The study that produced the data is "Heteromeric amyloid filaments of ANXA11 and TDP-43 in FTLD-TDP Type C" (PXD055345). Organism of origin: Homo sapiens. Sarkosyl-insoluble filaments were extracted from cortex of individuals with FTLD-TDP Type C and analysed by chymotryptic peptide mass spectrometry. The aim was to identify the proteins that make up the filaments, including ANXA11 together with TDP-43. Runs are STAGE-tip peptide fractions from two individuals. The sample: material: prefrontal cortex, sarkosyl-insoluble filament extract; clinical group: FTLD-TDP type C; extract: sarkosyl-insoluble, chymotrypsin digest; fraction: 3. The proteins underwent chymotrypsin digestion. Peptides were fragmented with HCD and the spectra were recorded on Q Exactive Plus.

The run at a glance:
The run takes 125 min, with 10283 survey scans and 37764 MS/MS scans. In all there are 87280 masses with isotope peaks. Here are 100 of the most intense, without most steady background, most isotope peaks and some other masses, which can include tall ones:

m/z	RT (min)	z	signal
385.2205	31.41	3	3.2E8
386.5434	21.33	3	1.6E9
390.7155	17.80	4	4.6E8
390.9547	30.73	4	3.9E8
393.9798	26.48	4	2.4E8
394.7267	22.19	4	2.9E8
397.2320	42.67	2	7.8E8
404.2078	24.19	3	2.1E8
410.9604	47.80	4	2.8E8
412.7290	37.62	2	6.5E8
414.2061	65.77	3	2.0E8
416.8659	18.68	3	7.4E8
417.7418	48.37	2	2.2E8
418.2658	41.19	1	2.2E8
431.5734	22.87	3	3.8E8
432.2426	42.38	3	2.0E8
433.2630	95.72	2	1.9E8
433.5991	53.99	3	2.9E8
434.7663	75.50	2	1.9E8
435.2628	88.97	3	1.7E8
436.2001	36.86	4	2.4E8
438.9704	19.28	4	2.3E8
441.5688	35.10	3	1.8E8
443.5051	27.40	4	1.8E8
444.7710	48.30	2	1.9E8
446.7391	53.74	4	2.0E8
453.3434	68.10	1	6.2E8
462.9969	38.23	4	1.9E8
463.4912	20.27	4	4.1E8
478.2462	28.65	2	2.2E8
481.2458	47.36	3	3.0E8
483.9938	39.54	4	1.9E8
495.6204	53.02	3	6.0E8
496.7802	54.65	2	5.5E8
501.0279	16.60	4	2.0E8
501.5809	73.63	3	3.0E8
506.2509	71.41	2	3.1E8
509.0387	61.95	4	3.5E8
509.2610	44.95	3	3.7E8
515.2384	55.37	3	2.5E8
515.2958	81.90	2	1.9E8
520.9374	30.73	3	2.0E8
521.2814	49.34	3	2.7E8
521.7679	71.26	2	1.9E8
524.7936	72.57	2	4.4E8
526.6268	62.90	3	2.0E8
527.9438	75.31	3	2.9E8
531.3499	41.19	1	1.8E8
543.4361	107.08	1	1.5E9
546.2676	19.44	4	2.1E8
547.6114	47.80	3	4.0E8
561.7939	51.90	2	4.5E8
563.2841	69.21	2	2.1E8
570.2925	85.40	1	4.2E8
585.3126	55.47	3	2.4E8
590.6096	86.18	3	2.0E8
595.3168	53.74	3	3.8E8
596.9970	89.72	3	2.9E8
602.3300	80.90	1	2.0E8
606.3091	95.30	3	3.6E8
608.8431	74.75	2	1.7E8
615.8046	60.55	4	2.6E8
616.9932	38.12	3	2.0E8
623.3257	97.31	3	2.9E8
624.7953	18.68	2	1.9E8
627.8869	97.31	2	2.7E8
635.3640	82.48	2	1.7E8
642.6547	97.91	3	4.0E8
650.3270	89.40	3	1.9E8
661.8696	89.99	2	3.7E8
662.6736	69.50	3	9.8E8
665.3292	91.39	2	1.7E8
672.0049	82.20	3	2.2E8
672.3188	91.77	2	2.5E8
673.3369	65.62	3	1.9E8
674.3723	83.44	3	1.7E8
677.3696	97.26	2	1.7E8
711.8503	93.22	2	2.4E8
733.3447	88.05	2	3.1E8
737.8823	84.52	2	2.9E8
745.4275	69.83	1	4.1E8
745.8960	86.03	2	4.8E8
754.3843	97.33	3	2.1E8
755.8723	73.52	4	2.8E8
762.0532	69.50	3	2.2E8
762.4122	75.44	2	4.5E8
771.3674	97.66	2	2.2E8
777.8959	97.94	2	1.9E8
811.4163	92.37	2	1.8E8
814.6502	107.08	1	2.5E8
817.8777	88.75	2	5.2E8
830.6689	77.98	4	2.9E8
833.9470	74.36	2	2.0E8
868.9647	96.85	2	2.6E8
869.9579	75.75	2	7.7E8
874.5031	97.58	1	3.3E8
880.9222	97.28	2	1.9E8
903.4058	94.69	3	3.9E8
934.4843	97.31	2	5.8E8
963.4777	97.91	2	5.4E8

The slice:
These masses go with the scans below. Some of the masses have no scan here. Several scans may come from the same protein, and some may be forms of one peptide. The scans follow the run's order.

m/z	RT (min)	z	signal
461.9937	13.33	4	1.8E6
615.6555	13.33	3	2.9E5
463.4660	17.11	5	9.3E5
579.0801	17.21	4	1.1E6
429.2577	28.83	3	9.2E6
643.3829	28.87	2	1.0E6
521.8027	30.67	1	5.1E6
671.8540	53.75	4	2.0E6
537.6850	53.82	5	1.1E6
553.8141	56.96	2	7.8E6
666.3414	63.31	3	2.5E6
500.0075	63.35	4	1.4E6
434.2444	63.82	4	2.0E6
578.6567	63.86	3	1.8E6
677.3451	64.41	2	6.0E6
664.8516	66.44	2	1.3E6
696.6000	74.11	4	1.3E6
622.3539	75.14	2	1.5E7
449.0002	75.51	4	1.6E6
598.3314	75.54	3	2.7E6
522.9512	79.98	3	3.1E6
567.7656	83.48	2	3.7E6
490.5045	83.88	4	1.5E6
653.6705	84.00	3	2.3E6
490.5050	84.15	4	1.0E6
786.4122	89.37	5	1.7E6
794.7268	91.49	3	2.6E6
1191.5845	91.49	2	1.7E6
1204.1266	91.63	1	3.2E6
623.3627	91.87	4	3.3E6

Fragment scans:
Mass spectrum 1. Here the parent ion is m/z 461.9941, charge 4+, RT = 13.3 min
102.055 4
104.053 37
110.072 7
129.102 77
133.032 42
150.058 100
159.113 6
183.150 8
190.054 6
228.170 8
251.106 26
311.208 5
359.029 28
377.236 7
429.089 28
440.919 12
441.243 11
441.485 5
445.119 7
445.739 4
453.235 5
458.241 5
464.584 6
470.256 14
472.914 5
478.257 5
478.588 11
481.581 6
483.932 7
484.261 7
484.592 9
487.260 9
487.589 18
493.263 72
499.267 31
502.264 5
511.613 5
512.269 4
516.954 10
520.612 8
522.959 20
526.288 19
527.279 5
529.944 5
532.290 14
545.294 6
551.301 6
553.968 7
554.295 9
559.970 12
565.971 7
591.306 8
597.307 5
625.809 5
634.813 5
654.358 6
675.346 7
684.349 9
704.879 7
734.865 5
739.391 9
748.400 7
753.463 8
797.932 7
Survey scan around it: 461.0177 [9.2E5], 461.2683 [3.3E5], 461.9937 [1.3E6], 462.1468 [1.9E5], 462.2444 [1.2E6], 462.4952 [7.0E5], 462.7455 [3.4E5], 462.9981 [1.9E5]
Annotated peaks:
* 150.058 = y1
* 104.053 = Imm-M
* 499.267 = b14+++
* 251.106 = y2
* 532.290 = b15+++
* 470.256 = b13+++
* 739.391 = b14-H2O++
* 228.170 = b2
* 753.463 = b7
* 110.072 = Imm-H
* 565.971 = b16+++
* 797.932 = b15++
* 704.879 = b13++
* 377.236 = b7++
* 748.400 = b14++
* 654.358 = b12++
* 311.208 = b6-NH3++
Match: KVKGPKDSKDSHTSVTM
Match probability: 90%
Not ruled out: none

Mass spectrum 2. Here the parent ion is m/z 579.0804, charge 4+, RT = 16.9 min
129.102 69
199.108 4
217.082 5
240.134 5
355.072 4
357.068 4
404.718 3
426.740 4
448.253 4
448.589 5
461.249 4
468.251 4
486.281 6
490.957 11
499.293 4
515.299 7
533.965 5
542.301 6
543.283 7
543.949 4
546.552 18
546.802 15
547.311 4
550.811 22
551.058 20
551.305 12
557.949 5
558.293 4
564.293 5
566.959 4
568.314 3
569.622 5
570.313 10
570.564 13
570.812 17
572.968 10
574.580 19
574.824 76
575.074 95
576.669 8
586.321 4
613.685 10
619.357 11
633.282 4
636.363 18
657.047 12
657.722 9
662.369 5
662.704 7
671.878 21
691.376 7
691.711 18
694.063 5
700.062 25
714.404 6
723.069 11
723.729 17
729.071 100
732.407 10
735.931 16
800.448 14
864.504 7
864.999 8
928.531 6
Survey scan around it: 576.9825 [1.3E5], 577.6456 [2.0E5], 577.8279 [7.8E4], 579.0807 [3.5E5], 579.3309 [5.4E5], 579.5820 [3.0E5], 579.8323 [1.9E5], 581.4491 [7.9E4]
Annotated peaks:
* 729.071 = y19+++
* 575.074 = p-NH3++++ isotope
* 574.824 = p-NH3++++
* 700.062 = y18+++
* 671.878 = y12++
* 574.580 = p-H2O++++
* 636.363 = y11++
* 735.931 = y13++
* 800.448 = y14++
* 657.047 = y17+++
* 490.957 = y13+++
* 619.357 = y16+++
* 570.313 = b10-NH3++
* 864.999 = y15++ isotope
* 576.669 = y15+++
* 515.299 = y9++
* 864.504 = y15++
* 928.531 = y16++
* 714.404 = b6
* 486.281 = b8++
* 217.082 = internal SE
* 533.965 = y14+++
* 662.369 = b12-H2O++
* 448.589 = y12+++ isotope
* 448.253 = y12+++
* 199.108 = b2-NH3
* 586.321 = b5
* 568.314 = b5-H2O
Match: KSEIQKEKANKGQSRAIERL
Match probability: 99%
Not ruled out: none

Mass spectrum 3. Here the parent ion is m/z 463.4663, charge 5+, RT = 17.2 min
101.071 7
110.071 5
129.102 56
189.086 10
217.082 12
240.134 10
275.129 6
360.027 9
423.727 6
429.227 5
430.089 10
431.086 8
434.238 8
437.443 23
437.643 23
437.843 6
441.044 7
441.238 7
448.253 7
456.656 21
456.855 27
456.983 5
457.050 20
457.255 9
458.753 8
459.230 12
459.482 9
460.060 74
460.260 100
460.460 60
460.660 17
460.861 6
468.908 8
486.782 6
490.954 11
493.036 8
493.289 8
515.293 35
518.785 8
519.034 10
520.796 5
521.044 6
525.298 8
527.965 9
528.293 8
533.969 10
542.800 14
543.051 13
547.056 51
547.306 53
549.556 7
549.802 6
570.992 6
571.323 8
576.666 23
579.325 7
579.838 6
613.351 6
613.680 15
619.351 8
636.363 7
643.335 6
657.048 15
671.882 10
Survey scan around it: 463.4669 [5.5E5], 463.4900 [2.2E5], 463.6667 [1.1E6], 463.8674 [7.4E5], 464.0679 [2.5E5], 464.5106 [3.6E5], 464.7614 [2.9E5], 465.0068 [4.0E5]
Same neutral mass as scan 2, at another charge and at about the same time. Shared peaks include scan 2's y11++, y12++, y12+++, y13+++, y14+++, y15+++, y16+++ and y17+++.
Annotated peaks:
* 460.260 = p-NH3^5 isotope
* 460.060 = p-NH3^5
* 460.460 = p-NH3^5 2nd isotope
* 515.293 = y9++
* 576.666 = y15+++
* 460.660 = p-NH3^5 3rd isotope
* 657.048 = y17+++
* 490.954 = y13+++
* 533.969 = y14+++
* 671.882 = y12++
* 619.351 = y16+++
* 448.253 = y12+++
* 101.071 = Imm-Q
* 441.238 = b4-NH3
* 636.363 = y11++
* 437.843 = y19^5
* 486.782 = y8++
Match: KSEIQKEKANKGQSRAIERL
Match probability: 90%
Not ruled out: none

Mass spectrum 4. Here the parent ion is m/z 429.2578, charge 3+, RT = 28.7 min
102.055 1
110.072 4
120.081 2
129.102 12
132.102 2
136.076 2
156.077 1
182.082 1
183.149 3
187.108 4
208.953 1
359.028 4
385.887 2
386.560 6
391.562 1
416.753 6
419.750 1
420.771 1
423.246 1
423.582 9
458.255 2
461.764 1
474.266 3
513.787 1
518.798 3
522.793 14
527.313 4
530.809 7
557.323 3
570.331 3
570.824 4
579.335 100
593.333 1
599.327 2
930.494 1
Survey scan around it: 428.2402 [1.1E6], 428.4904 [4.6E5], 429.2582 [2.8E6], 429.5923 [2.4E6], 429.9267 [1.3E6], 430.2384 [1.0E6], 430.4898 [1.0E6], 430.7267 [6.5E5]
Annotated peaks:
* 579.335 = y10++
* 423.582 = p-NH3+++
* 530.809 = y9++
* 416.753 = y7++
* 386.560 = y10+++
* 570.824 = y10-NH3++
* 527.313 = b9++
* 474.266 = y8++
* 570.331 = y10-H2O++
* 518.798 = b9-NH3++
* 132.102 = y1
* 930.494 = y8-NH3
Match: KPIDRVTRSTL
Match probability: 99%
Not ruled out: none

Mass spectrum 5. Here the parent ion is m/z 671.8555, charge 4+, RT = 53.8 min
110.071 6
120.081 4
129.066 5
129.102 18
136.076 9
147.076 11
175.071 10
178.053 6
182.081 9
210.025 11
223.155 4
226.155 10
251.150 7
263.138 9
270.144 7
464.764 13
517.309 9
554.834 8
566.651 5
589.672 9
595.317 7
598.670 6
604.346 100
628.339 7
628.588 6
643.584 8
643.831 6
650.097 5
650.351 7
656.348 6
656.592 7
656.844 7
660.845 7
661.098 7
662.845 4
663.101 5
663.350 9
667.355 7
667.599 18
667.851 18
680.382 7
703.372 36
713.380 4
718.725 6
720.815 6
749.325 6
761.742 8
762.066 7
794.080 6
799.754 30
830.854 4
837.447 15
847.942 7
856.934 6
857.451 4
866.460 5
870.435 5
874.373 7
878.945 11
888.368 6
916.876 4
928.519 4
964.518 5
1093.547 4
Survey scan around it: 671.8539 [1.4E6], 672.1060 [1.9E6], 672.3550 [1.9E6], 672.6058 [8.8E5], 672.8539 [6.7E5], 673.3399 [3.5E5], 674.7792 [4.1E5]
Annotated peaks:
* 604.346 = y16+++
* 703.372 = y6
* 799.754 = y21+++
* 667.851 = p-NH3++++ isotope
* 667.599 = p-NH3++++
* 837.447 = y22+++
* 464.764 = y8++
* 147.076 = a2
* 878.945 = b16++
* 175.071 = b2
* 226.155 = internal PK
* 517.309 = y4
* 761.742 = y20+++
* 270.144 = b3-H2O
* 874.373 = b8
* 628.339 = y5-H2O
* 680.382 = y18+++
* 650.351 = y23++++ isotope
* 667.355 = p-H2O++++
* 718.725 = y19+++
* 870.435 = b16-NH3++
* 650.097 = y23++++
* 866.460 = y23+++
* 928.519 = y8
Match: SSINEDIDPRRTAVTTPKGETRQL
Match probability: 90%
Not ruled out: none

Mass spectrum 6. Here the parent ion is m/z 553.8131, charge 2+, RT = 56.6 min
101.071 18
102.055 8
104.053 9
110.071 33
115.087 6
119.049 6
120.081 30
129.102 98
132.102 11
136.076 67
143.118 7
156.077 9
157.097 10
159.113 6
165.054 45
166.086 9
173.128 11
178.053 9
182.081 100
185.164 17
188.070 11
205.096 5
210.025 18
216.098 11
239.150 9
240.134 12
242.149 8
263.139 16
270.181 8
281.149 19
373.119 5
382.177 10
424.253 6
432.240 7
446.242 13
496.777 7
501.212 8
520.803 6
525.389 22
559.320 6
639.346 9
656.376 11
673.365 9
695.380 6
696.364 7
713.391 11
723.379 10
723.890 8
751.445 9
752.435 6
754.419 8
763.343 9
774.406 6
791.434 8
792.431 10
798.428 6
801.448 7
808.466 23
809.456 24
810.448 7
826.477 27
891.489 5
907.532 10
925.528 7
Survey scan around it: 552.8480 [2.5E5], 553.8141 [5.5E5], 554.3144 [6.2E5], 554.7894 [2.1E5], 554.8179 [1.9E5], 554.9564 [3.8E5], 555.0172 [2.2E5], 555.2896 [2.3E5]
Annotated peaks:
* 182.081 = y1
* 136.076 = Imm-Y
* 826.477 = b8
* 809.456 = b8-NH3
* 808.466 = b8-H2O
* 281.149 = y2
* 101.071 = a1
* 263.139 = y2-H2O
* 240.134 = b2-NH3
* 656.376 = b6
* 907.532 = b9-H2O
* 751.445 = b7-H2O
* 239.150 = b2-H2O
* 639.346 = b6-NH3
* 270.181 = internal LGV
* 424.253 = b4-NH3
* 752.435 = b7-NH3
Match: QKLASQLGVY
Match probability: 90%
Not ruled out: none

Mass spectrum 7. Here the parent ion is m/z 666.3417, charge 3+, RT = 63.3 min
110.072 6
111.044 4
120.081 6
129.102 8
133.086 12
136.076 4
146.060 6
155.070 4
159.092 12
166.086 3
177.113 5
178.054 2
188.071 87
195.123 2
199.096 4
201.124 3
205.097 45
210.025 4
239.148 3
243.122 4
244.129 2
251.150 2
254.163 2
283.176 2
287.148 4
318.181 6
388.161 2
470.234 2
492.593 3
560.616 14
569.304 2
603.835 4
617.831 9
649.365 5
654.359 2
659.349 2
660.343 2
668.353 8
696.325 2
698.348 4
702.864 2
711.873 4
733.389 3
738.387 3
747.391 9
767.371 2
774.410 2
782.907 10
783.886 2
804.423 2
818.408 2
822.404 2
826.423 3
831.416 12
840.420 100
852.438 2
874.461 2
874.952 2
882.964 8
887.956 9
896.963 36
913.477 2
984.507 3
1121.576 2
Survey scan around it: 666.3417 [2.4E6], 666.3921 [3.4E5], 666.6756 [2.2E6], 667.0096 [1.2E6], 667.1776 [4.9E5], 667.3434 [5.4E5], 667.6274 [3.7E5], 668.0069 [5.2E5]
Annotated peaks:
* 840.420 = b16++
* 205.097 = y1
* 896.963 = b17++
* 831.416 = b16-H2O++
* 159.092 = Imm-W
* 782.907 = b15++
* 747.391 = b14++
* 617.831 = b11++
* 887.956 = b17-H2O++
* 668.353 = b12++
* 110.072 = Imm-H
* 318.181 = y2
* 711.873 = b13++
* 698.348 = b6
* 738.387 = b14-H2O++
* 984.507 = b9
* 251.150 = internal HL
* 470.234 = b4
* 569.304 = b5
* 913.477 = b8
* 659.349 = b12-H2O++
* 254.163 = b2
* 1121.576 = b10
* 660.343 = p-H2O+++
* 702.864 = b13-H2O++
* 767.371 = b7-H2O
Match: RPSEVESKAHLTSAADIW
Match probability: 99%
Not ruled out: none

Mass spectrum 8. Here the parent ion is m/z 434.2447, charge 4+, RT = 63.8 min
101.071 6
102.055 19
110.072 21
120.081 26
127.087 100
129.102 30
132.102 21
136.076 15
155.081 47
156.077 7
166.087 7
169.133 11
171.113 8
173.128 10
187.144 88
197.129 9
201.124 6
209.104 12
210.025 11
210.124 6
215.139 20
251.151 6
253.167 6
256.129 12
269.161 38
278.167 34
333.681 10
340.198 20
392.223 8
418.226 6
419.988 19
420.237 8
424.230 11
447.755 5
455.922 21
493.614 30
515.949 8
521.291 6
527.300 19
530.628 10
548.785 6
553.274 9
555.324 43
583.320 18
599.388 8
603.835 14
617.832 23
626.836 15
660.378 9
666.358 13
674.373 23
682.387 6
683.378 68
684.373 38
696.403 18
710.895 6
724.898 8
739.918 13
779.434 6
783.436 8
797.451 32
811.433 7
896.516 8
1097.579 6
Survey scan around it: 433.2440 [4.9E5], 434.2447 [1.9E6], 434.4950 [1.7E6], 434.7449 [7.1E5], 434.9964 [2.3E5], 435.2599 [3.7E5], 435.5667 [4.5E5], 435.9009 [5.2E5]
Annotated peaks:
* 127.087 = a2
* 187.144 = internal TL-CO
* 683.378 = y12++
* 155.081 = b2
* 555.324 = y5
* 269.161 = y2
* 684.373 = y6
* 278.167 = y5++
* 493.614 = y13+++
* 617.832 = y11-H2O++
* 674.373 = y12-H2O++
* 455.922 = y12+++
* 110.072 = Imm-H
* 132.102 = y1
* 215.139 = internal TL
* 340.198 = y3
* 102.055 = Imm-E
* 527.300 = y14+++
* 419.988 = y15++++
* 626.836 = y11++
* 739.918 = y13++
* 666.358 = y6-H2O
* 256.129 = b3
* 209.104 = internal AH
* 424.230 = internal SKAH
* 333.681 = y6-H2O++
* 197.129 = internal TL-H2O
* 392.223 = y7++
* 783.436 = y7
* 420.237 = y15++++ isotope
* 724.898 = b14-NH3++
* 418.226 = y11+++
* 251.151 = y2-H2O
* 548.785 = y10++
Match: GPTLLRPSEVESKAHL
Match probability: 99%
Not ruled out: none

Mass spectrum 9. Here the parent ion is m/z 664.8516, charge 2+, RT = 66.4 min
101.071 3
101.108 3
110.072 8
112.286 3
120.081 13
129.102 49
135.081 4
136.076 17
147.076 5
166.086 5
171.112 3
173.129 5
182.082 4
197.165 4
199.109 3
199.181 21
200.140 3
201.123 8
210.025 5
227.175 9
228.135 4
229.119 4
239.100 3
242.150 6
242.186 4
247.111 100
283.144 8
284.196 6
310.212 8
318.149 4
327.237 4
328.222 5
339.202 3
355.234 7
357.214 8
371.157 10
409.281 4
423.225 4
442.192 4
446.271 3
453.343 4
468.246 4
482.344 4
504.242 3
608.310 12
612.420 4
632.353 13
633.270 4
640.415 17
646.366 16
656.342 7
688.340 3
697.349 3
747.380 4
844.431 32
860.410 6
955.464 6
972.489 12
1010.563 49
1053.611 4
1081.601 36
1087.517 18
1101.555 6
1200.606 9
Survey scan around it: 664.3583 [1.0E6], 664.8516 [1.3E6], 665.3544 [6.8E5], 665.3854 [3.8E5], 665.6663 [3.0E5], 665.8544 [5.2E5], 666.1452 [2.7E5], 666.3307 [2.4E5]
Annotated peaks:
* 844.431 = y7
* 1087.517 = y9
* 632.353 = y5
* 972.489 = y8
* 1200.606 = y10
* 357.214 = b3
* 656.342 = p-NH3++
* 955.464 = y8-NH3
* 242.186 = b2
* 468.246 = b4-NH3
* 747.380 = y6
* 339.202 = b3-H2O
* 697.349 = b6
* 446.271 = y4
* 101.108 = a1
* 101.071 = Imm-Q
Match: KLDQPDWTGRL
Match probability: 99%
Not ruled out: none

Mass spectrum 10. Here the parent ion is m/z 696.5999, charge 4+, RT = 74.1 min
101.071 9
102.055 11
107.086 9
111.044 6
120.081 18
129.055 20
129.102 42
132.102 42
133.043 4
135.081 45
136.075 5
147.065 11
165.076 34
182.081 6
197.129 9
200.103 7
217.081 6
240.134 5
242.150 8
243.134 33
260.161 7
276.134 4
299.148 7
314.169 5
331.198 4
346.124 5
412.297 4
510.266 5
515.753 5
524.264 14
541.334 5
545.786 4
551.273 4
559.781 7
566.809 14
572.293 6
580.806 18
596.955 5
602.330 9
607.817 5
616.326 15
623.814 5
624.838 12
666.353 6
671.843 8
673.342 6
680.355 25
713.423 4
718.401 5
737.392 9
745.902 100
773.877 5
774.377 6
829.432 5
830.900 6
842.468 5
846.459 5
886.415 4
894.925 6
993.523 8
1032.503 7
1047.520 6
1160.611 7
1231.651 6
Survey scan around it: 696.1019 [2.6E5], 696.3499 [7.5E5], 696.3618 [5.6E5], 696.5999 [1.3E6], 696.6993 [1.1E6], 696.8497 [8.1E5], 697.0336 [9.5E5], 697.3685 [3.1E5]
Annotated peaks:
* 132.102 = y1
* 243.134 = y2-H2O
* 120.081 = Imm-F
* 102.055 = Imm-E
* 101.071 = Imm-Q
* 993.523 = y8
* 1032.503 = b18++
* 572.293 = y5-H2O
* 894.925 = b16++
* 673.342 = b12++
* 774.377 = y13-NH3++
* 830.900 = b15++
* 842.468 = b8
* 846.459 = y7
* 541.334 = b5
* 346.124 = internal SEE
* 773.877 = b14++
* 596.955 = b16+++
* 718.401 = y6
* 314.169 = internal ALE
* 829.432 = y7-NH3
* 133.043 = Imm-C(cam)
* 886.415 = b16-NH3++
* 713.423 = b7
* 412.297 = b4
Match: KVALETAEKC(cam)SQSNNQFQKISEEL selected as M+2
Match probability: 90%
Not ruled out: none

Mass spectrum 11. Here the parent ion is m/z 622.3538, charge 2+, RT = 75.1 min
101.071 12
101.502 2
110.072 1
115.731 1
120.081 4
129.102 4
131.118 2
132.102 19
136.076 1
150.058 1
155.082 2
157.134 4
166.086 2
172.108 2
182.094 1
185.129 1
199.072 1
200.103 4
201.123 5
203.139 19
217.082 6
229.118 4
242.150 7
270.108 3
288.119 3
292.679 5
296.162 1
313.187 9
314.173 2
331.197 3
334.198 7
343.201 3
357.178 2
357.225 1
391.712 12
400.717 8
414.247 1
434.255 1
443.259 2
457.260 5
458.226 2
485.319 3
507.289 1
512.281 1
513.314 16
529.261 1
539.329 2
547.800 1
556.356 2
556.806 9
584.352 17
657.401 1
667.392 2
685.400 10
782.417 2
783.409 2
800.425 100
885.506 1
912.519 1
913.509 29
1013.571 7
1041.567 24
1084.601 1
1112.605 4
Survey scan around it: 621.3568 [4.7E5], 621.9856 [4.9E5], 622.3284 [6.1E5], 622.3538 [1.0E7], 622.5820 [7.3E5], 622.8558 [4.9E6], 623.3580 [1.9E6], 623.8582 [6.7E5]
Annotated peaks:
* 800.425 = b8
* 913.509 = b9
* 1041.567 = b10
* 203.139 = y2
* 132.102 = y1
* 584.352 = b6
* 513.314 = b5
* 391.712 = b8-H2O++
* 101.071 = Imm-Q
* 685.400 = b7
* 313.187 = y3-H2O
* 556.806 = b11++
* 400.717 = b8++
* 242.150 = internal IQ
* 1013.571 = a10
* 334.198 = b7-H2O++
* 217.082 = internal TD
* 201.123 = internal IS
* 457.260 = b9++
* 292.679 = b6++
* 200.103 = internal QA
* 1112.605 = b11
* 229.118 = internal DI
* 288.119 = internal ATD
* 270.108 = internal ATD-H2O
* 331.197 = y3
* 485.319 = a5
* 343.201 = b7++
* 172.108 = internal QA-CO
* 556.356 = a6
* 782.417 = b8-H2O
* 314.173 = y3-NH3
* 667.392 = b7-H2O
* 357.178 = internal DIQ
* 458.226 = internal TDIQ
* 657.401 = a7
* 185.129 = y2-H2O
* 512.281 = b10-H2O++
* 199.072 = internal TD-H2O
* 357.225 = b3
* 547.800 = b11-H2O++
* 414.247 = b4
Match: RISGVATDIQAL
Match probability: 99%
Not ruled out: none

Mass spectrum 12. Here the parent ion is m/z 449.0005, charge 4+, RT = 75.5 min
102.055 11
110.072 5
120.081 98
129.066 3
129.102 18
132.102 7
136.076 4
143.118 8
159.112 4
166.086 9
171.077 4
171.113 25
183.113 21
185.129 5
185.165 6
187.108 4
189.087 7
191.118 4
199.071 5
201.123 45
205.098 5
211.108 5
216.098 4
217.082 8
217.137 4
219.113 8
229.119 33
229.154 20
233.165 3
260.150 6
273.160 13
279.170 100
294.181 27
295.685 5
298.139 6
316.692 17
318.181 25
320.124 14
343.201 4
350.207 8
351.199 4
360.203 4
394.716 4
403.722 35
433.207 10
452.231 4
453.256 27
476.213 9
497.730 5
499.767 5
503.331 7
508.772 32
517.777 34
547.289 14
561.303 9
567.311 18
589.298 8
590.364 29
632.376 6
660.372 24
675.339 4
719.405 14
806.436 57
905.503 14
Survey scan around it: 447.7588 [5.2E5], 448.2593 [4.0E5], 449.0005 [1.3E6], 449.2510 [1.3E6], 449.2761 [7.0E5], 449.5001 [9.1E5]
Annotated peaks:
* 120.081 = Imm-F
* 806.436 = y7
* 201.123 = internal VE-CO
* 403.722 = y7++
* 517.777 = y9++
* 229.119 = internal VE
* 508.772 = y9-H2O++
* 590.364 = y5
* 453.256 = y8++
* 318.181 = internal GFL
* 660.372 = b6
* 567.311 = y10++
* 320.124 = internal DGF
* 547.289 = b5
* 719.405 = y6
* 905.503 = y8
* 102.055 = Imm-E
* 433.207 = internal DGFL
* 217.082 = internal SE
* 132.102 = y1
* 189.087 = internal SE-CO
* 503.331 = y4
* 632.376 = a6
* 199.071 = internal SE-H2O
* 295.685 = y5++
* 205.098 = internal GF
* 211.108 = internal VE-H2O
* 343.201 = b3
* 159.112 = internal VS-CO
* 360.203 = y6++
* 351.199 = y6-H2O++
* 394.716 = y7-H2O++
* 187.108 = internal VS
Match: VKDGFLVEVSESSRKL
Match probability: 99%
Not ruled out: none

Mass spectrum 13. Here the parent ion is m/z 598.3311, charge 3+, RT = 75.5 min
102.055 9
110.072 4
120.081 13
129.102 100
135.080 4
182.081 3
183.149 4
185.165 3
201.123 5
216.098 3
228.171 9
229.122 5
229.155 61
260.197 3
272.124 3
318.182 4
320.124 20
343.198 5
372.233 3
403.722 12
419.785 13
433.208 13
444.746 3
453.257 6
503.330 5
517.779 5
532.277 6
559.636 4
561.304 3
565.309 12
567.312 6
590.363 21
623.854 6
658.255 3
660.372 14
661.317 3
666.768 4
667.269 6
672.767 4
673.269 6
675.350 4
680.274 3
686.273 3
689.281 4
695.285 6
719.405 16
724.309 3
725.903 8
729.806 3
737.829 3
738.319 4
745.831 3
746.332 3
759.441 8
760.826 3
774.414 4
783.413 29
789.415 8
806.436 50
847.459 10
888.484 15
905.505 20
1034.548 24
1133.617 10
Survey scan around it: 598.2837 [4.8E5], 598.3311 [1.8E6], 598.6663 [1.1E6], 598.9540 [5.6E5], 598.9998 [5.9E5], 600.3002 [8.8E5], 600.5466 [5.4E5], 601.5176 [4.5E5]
Same neutral mass as scan 12, in a different charge state and at about the same time. Shared peaks include that scan's y5, y6, y7, y7++, y8, y8++, y9++ and y10++.
Annotated peaks:
* 806.436 = y7
* 783.413 = y14++
* 1034.548 = y9
* 590.363 = y5
* 320.124 = internal DGF
* 905.505 = y8
* 719.405 = y6
* 888.484 = b8
* 660.372 = b6
* 120.081 = Imm-F
* 433.208 = internal DGFL
* 565.309 = y15+++
* 403.722 = y7++
* 847.459 = y15++
* 1133.617 = y10
* 228.171 = b2
* 102.055 = Imm-E
* 725.903 = y13++
* 789.415 = y7-NH3
* 759.441 = b7
* 567.312 = y10++
* 453.257 = y8++
* 623.854 = y11++
* 503.330 = y4
* 343.198 = b3
* 517.779 = y9++
* 774.414 = y14-H2O++
* 318.182 = internal GFL
* 372.233 = internal SRK
* 444.746 = b8++
* 260.197 = y2
Match: VKDGFLVEVSESSRKL
Match probability: 99%
Not ruled out: none

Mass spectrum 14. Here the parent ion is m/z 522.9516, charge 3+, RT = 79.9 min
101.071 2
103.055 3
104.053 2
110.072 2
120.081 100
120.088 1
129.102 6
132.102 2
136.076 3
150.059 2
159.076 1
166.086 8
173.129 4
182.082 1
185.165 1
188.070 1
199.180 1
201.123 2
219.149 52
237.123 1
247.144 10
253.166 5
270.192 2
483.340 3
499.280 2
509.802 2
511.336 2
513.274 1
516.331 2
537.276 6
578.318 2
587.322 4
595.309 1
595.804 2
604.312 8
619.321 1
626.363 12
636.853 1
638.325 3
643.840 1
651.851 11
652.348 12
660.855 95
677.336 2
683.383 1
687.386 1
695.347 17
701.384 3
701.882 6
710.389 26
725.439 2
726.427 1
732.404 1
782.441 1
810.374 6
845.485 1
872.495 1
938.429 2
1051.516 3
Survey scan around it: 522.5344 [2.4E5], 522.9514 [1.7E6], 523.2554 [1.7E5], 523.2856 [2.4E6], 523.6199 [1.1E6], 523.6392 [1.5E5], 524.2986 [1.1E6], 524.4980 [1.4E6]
Annotated peaks:
* 120.081 = Imm-F
* 660.855 = y12++
* 219.149 = a2
* 710.389 = y13++
* 695.347 = y7
* 652.348 = y12-H2O++ isotope
* 651.851 = y12-H2O++
* 247.144 = b2
* 166.086 = y1
* 604.312 = y11++
* 537.276 = y5
* 701.882 = b13++ isotope
* 810.374 = y8
* 701.384 = b13++
* 638.325 = y6
* 1051.516 = y10
* 516.331 = b4
* 511.336 = internal IRIQ
* 270.192 = internal IR
* 595.804 = y11-NH3++
* 938.429 = y9
* 101.071 = Imm-Q
* 677.336 = y7-H2O
* 513.274 = internal RIQD
* 159.076 = internal GT
* 595.309 = y11-H2O++
* 872.495 = b7
* 237.123 = y2
Match: FVIRIQDGTGRSAF
Match probability: 99%
Not ruled out: none

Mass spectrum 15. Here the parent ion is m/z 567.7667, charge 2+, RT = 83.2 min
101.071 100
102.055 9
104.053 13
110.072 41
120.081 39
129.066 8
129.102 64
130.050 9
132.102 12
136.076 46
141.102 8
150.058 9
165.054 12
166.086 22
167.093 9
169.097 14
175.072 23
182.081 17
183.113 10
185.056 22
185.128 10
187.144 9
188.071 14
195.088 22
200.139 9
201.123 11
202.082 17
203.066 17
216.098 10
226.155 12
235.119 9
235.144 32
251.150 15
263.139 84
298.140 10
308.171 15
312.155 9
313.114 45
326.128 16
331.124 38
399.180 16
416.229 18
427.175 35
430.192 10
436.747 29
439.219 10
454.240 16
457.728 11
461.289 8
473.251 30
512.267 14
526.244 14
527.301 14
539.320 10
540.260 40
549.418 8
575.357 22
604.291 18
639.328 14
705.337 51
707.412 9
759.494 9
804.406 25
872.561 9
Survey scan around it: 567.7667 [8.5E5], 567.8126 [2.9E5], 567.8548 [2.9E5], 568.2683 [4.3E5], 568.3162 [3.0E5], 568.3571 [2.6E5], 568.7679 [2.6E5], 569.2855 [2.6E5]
Annotated peaks:
* 101.071 = Imm-Q
* 705.337 = y6
* 313.114 = b3-H2O
* 110.072 = Imm-H
* 120.081 = Imm-F
* 331.124 = b3
* 427.175 = internal TMGH
* 473.251 = y4
* 804.406 = y7
* 175.072 = a2
* 166.086 = y1
* 185.056 = b2-H2O
* 604.291 = y5
* 416.229 = y3
* 203.066 = b2
* 326.128 = internal MGH
* 308.171 = internal GHL
* 104.053 = Imm-M
* 457.728 = y8-H2O++
* 430.192 = b4
Match: DSQVTMGHLF
Match probability: 99%
Not ruled out: none

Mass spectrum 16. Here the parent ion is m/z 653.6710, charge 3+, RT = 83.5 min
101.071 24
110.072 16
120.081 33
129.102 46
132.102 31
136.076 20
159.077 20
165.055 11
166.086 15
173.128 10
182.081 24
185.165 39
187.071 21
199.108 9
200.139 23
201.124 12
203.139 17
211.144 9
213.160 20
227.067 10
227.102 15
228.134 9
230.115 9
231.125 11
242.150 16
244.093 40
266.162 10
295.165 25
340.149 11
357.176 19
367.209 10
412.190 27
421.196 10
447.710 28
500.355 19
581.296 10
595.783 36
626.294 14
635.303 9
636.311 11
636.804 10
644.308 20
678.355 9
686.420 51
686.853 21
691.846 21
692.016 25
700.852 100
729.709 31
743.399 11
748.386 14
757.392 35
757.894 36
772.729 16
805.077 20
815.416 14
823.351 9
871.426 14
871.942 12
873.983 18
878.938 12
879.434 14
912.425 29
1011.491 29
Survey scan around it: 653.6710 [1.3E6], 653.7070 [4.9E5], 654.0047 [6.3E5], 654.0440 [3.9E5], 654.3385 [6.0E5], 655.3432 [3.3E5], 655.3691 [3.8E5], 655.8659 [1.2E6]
Annotated peaks:
* 700.852 = b12++
* 595.783 = b10++
* 757.894 = b13++ isotope
* 757.392 = b13++
* 132.102 = y1
* 101.071 = Imm-Q
* 691.846 = b12-H2O++
* 136.076 = Imm-Y
* 644.308 = b11++
* 357.176 = internal LQD
* 203.139 = y2
* 110.072 = Imm-H
* 815.416 = b7
* 879.434 = b15++ isotope
* 878.938 = b15++
* 266.162 = b2
* 367.209 = b3
* 635.303 = b11-H2O++
* 678.355 = b6
Match: KHTPVDHPDYPLLQDAL
Match probability: 99%
Not ruled out: none

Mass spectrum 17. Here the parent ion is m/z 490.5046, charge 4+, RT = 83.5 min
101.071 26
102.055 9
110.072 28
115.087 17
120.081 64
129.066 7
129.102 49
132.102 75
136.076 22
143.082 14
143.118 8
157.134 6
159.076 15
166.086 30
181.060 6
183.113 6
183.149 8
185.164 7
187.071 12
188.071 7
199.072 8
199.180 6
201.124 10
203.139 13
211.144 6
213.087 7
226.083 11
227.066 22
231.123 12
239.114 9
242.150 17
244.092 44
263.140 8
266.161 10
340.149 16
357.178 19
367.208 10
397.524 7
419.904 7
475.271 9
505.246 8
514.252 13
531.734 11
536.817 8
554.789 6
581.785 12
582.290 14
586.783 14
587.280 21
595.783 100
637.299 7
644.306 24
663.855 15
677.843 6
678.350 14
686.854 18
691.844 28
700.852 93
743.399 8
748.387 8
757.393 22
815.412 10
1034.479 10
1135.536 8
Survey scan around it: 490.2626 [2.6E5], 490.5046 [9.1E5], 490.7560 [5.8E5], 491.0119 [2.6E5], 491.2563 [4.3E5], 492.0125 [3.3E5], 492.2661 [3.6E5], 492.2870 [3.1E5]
Same neutral mass as scan 16, in a different charge state and at about the same time. Recurring here: scan 16's b6, b7, b10++, b11++, b12++, b13++, y1 and y2.
Annotated peaks:
* 595.783 = b10++
* 700.852 = b12++
* 132.102 = y1
* 244.092 = internal QD
* 110.072 = Imm-H
* 691.844 = b12-H2O++
* 101.071 = Imm-Q
* 644.306 = b11++
* 136.076 = Imm-Y
* 757.393 = b13++
* 587.280 = b10-H2O++ isotope
* 357.178 = internal LQD
* 242.150 = internal LQ
* 159.076 = internal DA-CO
* 678.350 = b6
* 586.783 = b10-H2O++
* 203.139 = y2
* 514.252 = b9++
* 187.071 = internal DA
* 367.208 = b3
* 266.161 = b2
* 815.412 = b7
* 239.114 = internal HT
* 183.149 = internal PL-CO
* 505.246 = b9-H2O++
* 397.524 = b10+++
* 213.087 = internal PD
* 211.144 = internal PL
Match: KHTPVDHPDYPLLQDAL
Match probability: 99%
Not ruled out: none

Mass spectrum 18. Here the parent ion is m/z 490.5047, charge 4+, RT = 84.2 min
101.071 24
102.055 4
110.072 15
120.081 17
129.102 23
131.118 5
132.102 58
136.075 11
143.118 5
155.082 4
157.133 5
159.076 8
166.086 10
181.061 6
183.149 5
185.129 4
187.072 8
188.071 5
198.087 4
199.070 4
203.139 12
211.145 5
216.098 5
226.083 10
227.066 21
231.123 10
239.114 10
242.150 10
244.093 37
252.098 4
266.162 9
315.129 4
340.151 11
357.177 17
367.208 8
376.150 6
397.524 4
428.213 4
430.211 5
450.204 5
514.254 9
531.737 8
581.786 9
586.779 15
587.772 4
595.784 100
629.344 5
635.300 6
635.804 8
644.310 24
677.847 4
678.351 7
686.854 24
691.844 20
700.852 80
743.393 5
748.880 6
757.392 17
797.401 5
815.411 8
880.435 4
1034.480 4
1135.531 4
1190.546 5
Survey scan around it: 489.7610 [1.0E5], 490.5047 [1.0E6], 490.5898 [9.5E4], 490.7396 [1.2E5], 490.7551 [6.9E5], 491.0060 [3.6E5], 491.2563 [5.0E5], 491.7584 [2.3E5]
The same precursor as scan 17. Recurring here: that scan's b9++, b10++, b10+++, b11++, b12++, b13++, y1 and y2.
Annotated peaks:
* 595.784 = b10++
* 700.852 = b12++
* 132.102 = y1
* 244.093 = internal QD
* 101.071 = Imm-Q
* 644.310 = b11++
* 691.844 = b12-H2O++
* 757.392 = b13++
* 357.177 = internal LQD
* 586.779 = b10-H2O++
* 110.072 = Imm-H
* 203.139 = y2
* 136.075 = Imm-Y
* 239.114 = internal HT
* 242.150 = internal LQ
* 266.162 = b2
* 514.254 = b9++
* 159.076 = internal DA-CO
* 815.411 = b7
* 635.804 = b11-NH3++
* 367.208 = b3
* 187.072 = internal DA
* 678.351 = b6
* 748.880 = b13-NH3++
* 376.150 = internal PDY
* 635.300 = b11-H2O++
* 183.149 = internal PL-CO
* 797.401 = b7-H2O
* 216.098 = internal QD-CO
* 211.145 = internal PL
* 315.129 = internal QDA
* 428.213 = y4-H2O
* 397.524 = b10+++
* 185.129 = y2-H2O
Match: KHTPVDHPDYPLLQDAL
Match probability: 99%
Not ruled out: none

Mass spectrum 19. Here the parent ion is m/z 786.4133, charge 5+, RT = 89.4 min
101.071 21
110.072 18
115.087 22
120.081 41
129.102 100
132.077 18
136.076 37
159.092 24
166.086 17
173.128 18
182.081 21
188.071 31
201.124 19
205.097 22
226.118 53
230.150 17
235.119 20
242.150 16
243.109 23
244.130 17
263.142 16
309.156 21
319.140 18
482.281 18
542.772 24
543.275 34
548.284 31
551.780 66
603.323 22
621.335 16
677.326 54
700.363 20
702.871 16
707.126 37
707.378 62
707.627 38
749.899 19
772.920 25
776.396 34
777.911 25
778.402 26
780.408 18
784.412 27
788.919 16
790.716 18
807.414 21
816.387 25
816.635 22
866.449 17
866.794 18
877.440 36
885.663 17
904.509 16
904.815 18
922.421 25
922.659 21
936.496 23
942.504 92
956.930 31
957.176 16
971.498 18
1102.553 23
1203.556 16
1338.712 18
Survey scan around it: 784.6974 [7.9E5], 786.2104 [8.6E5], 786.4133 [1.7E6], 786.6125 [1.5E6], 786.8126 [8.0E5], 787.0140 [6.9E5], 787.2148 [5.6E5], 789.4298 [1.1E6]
Annotated peaks:
* 942.504 = b25+++
* 551.780 = y9++
* 677.326 = y5
* 226.118 = b2-H2O
* 877.440 = y7
* 543.275 = y9-NH3++
* 776.396 = y6
* 548.284 = y4
* 159.092 = Imm-W
* 542.772 = y9-H2O++
* 1102.553 = y9
* 205.097 = y1
* 101.071 = Imm-Q
* 807.414 = b14++
* 700.363 = b12++
* 749.899 = b13++
* 971.498 = y17++
* 319.140 = y2
* 244.130 = b2
Match: DKTKVNKDNNEIVDKIMGKGQIQLDPQTVETKNW selected as M+1
Match probability: 90%
Not ruled out: none

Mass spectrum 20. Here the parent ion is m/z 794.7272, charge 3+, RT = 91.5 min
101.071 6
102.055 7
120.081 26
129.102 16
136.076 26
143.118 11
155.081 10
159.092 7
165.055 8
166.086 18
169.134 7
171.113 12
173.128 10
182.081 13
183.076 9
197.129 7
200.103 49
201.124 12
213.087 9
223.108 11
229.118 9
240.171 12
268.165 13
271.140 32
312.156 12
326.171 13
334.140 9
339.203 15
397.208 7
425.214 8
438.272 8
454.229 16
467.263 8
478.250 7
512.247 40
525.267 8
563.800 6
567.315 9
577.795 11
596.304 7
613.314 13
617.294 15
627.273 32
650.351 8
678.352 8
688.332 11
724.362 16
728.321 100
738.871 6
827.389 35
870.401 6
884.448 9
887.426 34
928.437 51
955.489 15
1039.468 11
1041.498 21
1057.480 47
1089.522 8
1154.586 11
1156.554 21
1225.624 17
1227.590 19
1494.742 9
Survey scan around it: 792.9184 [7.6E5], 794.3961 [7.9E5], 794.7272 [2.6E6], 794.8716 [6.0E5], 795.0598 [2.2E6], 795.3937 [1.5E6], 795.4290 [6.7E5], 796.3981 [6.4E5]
Annotated peaks:
* 728.321 = y6
* 928.437 = y8
* 200.103 = b2
* 1057.480 = y9
* 512.247 = y4
* 827.389 = y7
* 887.426 = b8
* 271.140 = b3
* 627.273 = y5
* 136.076 = Imm-Y
* 1041.498 = b10
* 1156.554 = y10
* 1227.590 = y11
* 1225.624 = b12
* 724.362 = b7
* 454.229 = internal PVEQ
* 339.203 = internal PGIA
* 617.294 = internal PVEQY
* 268.165 = internal APV
* 326.171 = internal PVE
* 182.081 = y1
* 201.124 = internal TV
* 171.113 = internal GI
* 1039.468 = y9-H2O
* 1154.586 = b11
* 143.118 = internal GI-CO
* 173.128 = internal TV-CO
* 155.081 = internal PG
* 229.118 = internal VE
* 183.076 = b2-NH3
* 567.315 = internal PGIAVE
* 1494.742 = y14
* 467.263 = b5
* 425.214 = y3
* 438.272 = internal PGIAV
* 169.134 = internal PV-CO
* 197.129 = internal PV
* 596.304 = b6
* 102.055 = Imm-E
* 397.208 = internal APVE
* 101.071 = Imm-Q
* 870.401 = b8-NH3
* 738.871 = y14-H2O++
Match: AQAPVEQYPGIAVETVTDSSRY selected as M+1
Match probability: 99%
Not ruled out: none

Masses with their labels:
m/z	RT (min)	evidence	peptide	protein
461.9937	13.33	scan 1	KVKGPKDSKDSHTSVTM	ABR
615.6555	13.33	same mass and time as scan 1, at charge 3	KVKGPKDSKDSHTSVTM	ABR
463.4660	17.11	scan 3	KSEIQKEKANKGQSRAIERL	ABR
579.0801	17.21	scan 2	KSEIQKEKANKGQSRAIERL	ABR
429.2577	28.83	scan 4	KPIDRVTRSTL	ABR
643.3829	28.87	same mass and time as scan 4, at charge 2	KPIDRVTRSTL	ABR
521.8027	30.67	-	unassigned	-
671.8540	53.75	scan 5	SSINEDIDPRRTAVTTPKGETRQL	ABR
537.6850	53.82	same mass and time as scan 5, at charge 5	SSINEDIDPRRTAVTTPKGETRQL	ABR
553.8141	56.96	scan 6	QKLASQLGVY	ABR (or a close relative)
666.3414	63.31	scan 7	RPSEVESKAHLTSAADIW	ABR
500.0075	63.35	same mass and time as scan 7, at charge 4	RPSEVESKAHLTSAADIW	ABR
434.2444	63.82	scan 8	GPTLLRPSEVESKAHL	ABR
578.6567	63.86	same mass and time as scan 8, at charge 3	GPTLLRPSEVESKAHL	ABR
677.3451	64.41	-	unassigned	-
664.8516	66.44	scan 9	KLDQPDWTGRL	NECAP1
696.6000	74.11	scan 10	KVALETAEKC(cam)SQSNNQFQKISEEL selected as M+2	ABR
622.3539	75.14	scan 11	RISGVATDIQAL	ABR
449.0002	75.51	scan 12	VKDGFLVEVSESSRKL	ABR
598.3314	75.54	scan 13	VKDGFLVEVSESSRKL	ABR
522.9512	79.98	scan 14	FVIRIQDGTGRSAF	NECAP1
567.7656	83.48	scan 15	DSQVTMGHLF	ABR
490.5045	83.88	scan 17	KHTPVDHPDYPLLQDAL	ABR
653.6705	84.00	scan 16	KHTPVDHPDYPLLQDAL	ABR
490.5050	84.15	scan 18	KHTPVDHPDYPLLQDAL	ABR
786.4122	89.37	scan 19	DKTKVNKDNNEIVDKIMGKGQIQLDPQTVETKNW selected as M+1	ABR
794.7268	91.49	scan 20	AQAPVEQYPGIAVETVTDSSRY selected as M+1	NECAP1
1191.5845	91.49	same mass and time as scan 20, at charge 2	AQAPVEQYPGIAVETVTDSSRY selected as M+1	NECAP1
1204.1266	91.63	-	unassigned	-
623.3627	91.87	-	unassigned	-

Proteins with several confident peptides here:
- Scans 1, 2, 3, 4, 5, 6, 7, 8, 10, 11, 12, 13, 15, 16, 17, 18 and 19: 13 peptides of Active breakpoint cluster region-related protein (ABR, Q12979). These scans cover residues 165-184, 192-232, 238-248, 255-271, 279-318, 388-407, 575-608, 683-694 and 801-823 of its 859 residues. 1 of the peptides could also come from a close relative.
- Scans 9, 14 and 20: 3 peptides of Adaptin ear-binding coat-associated protein 1 (NECAP1, Q8NC96). These scans cover residues 37-47 and 70-105 of its 275 residues.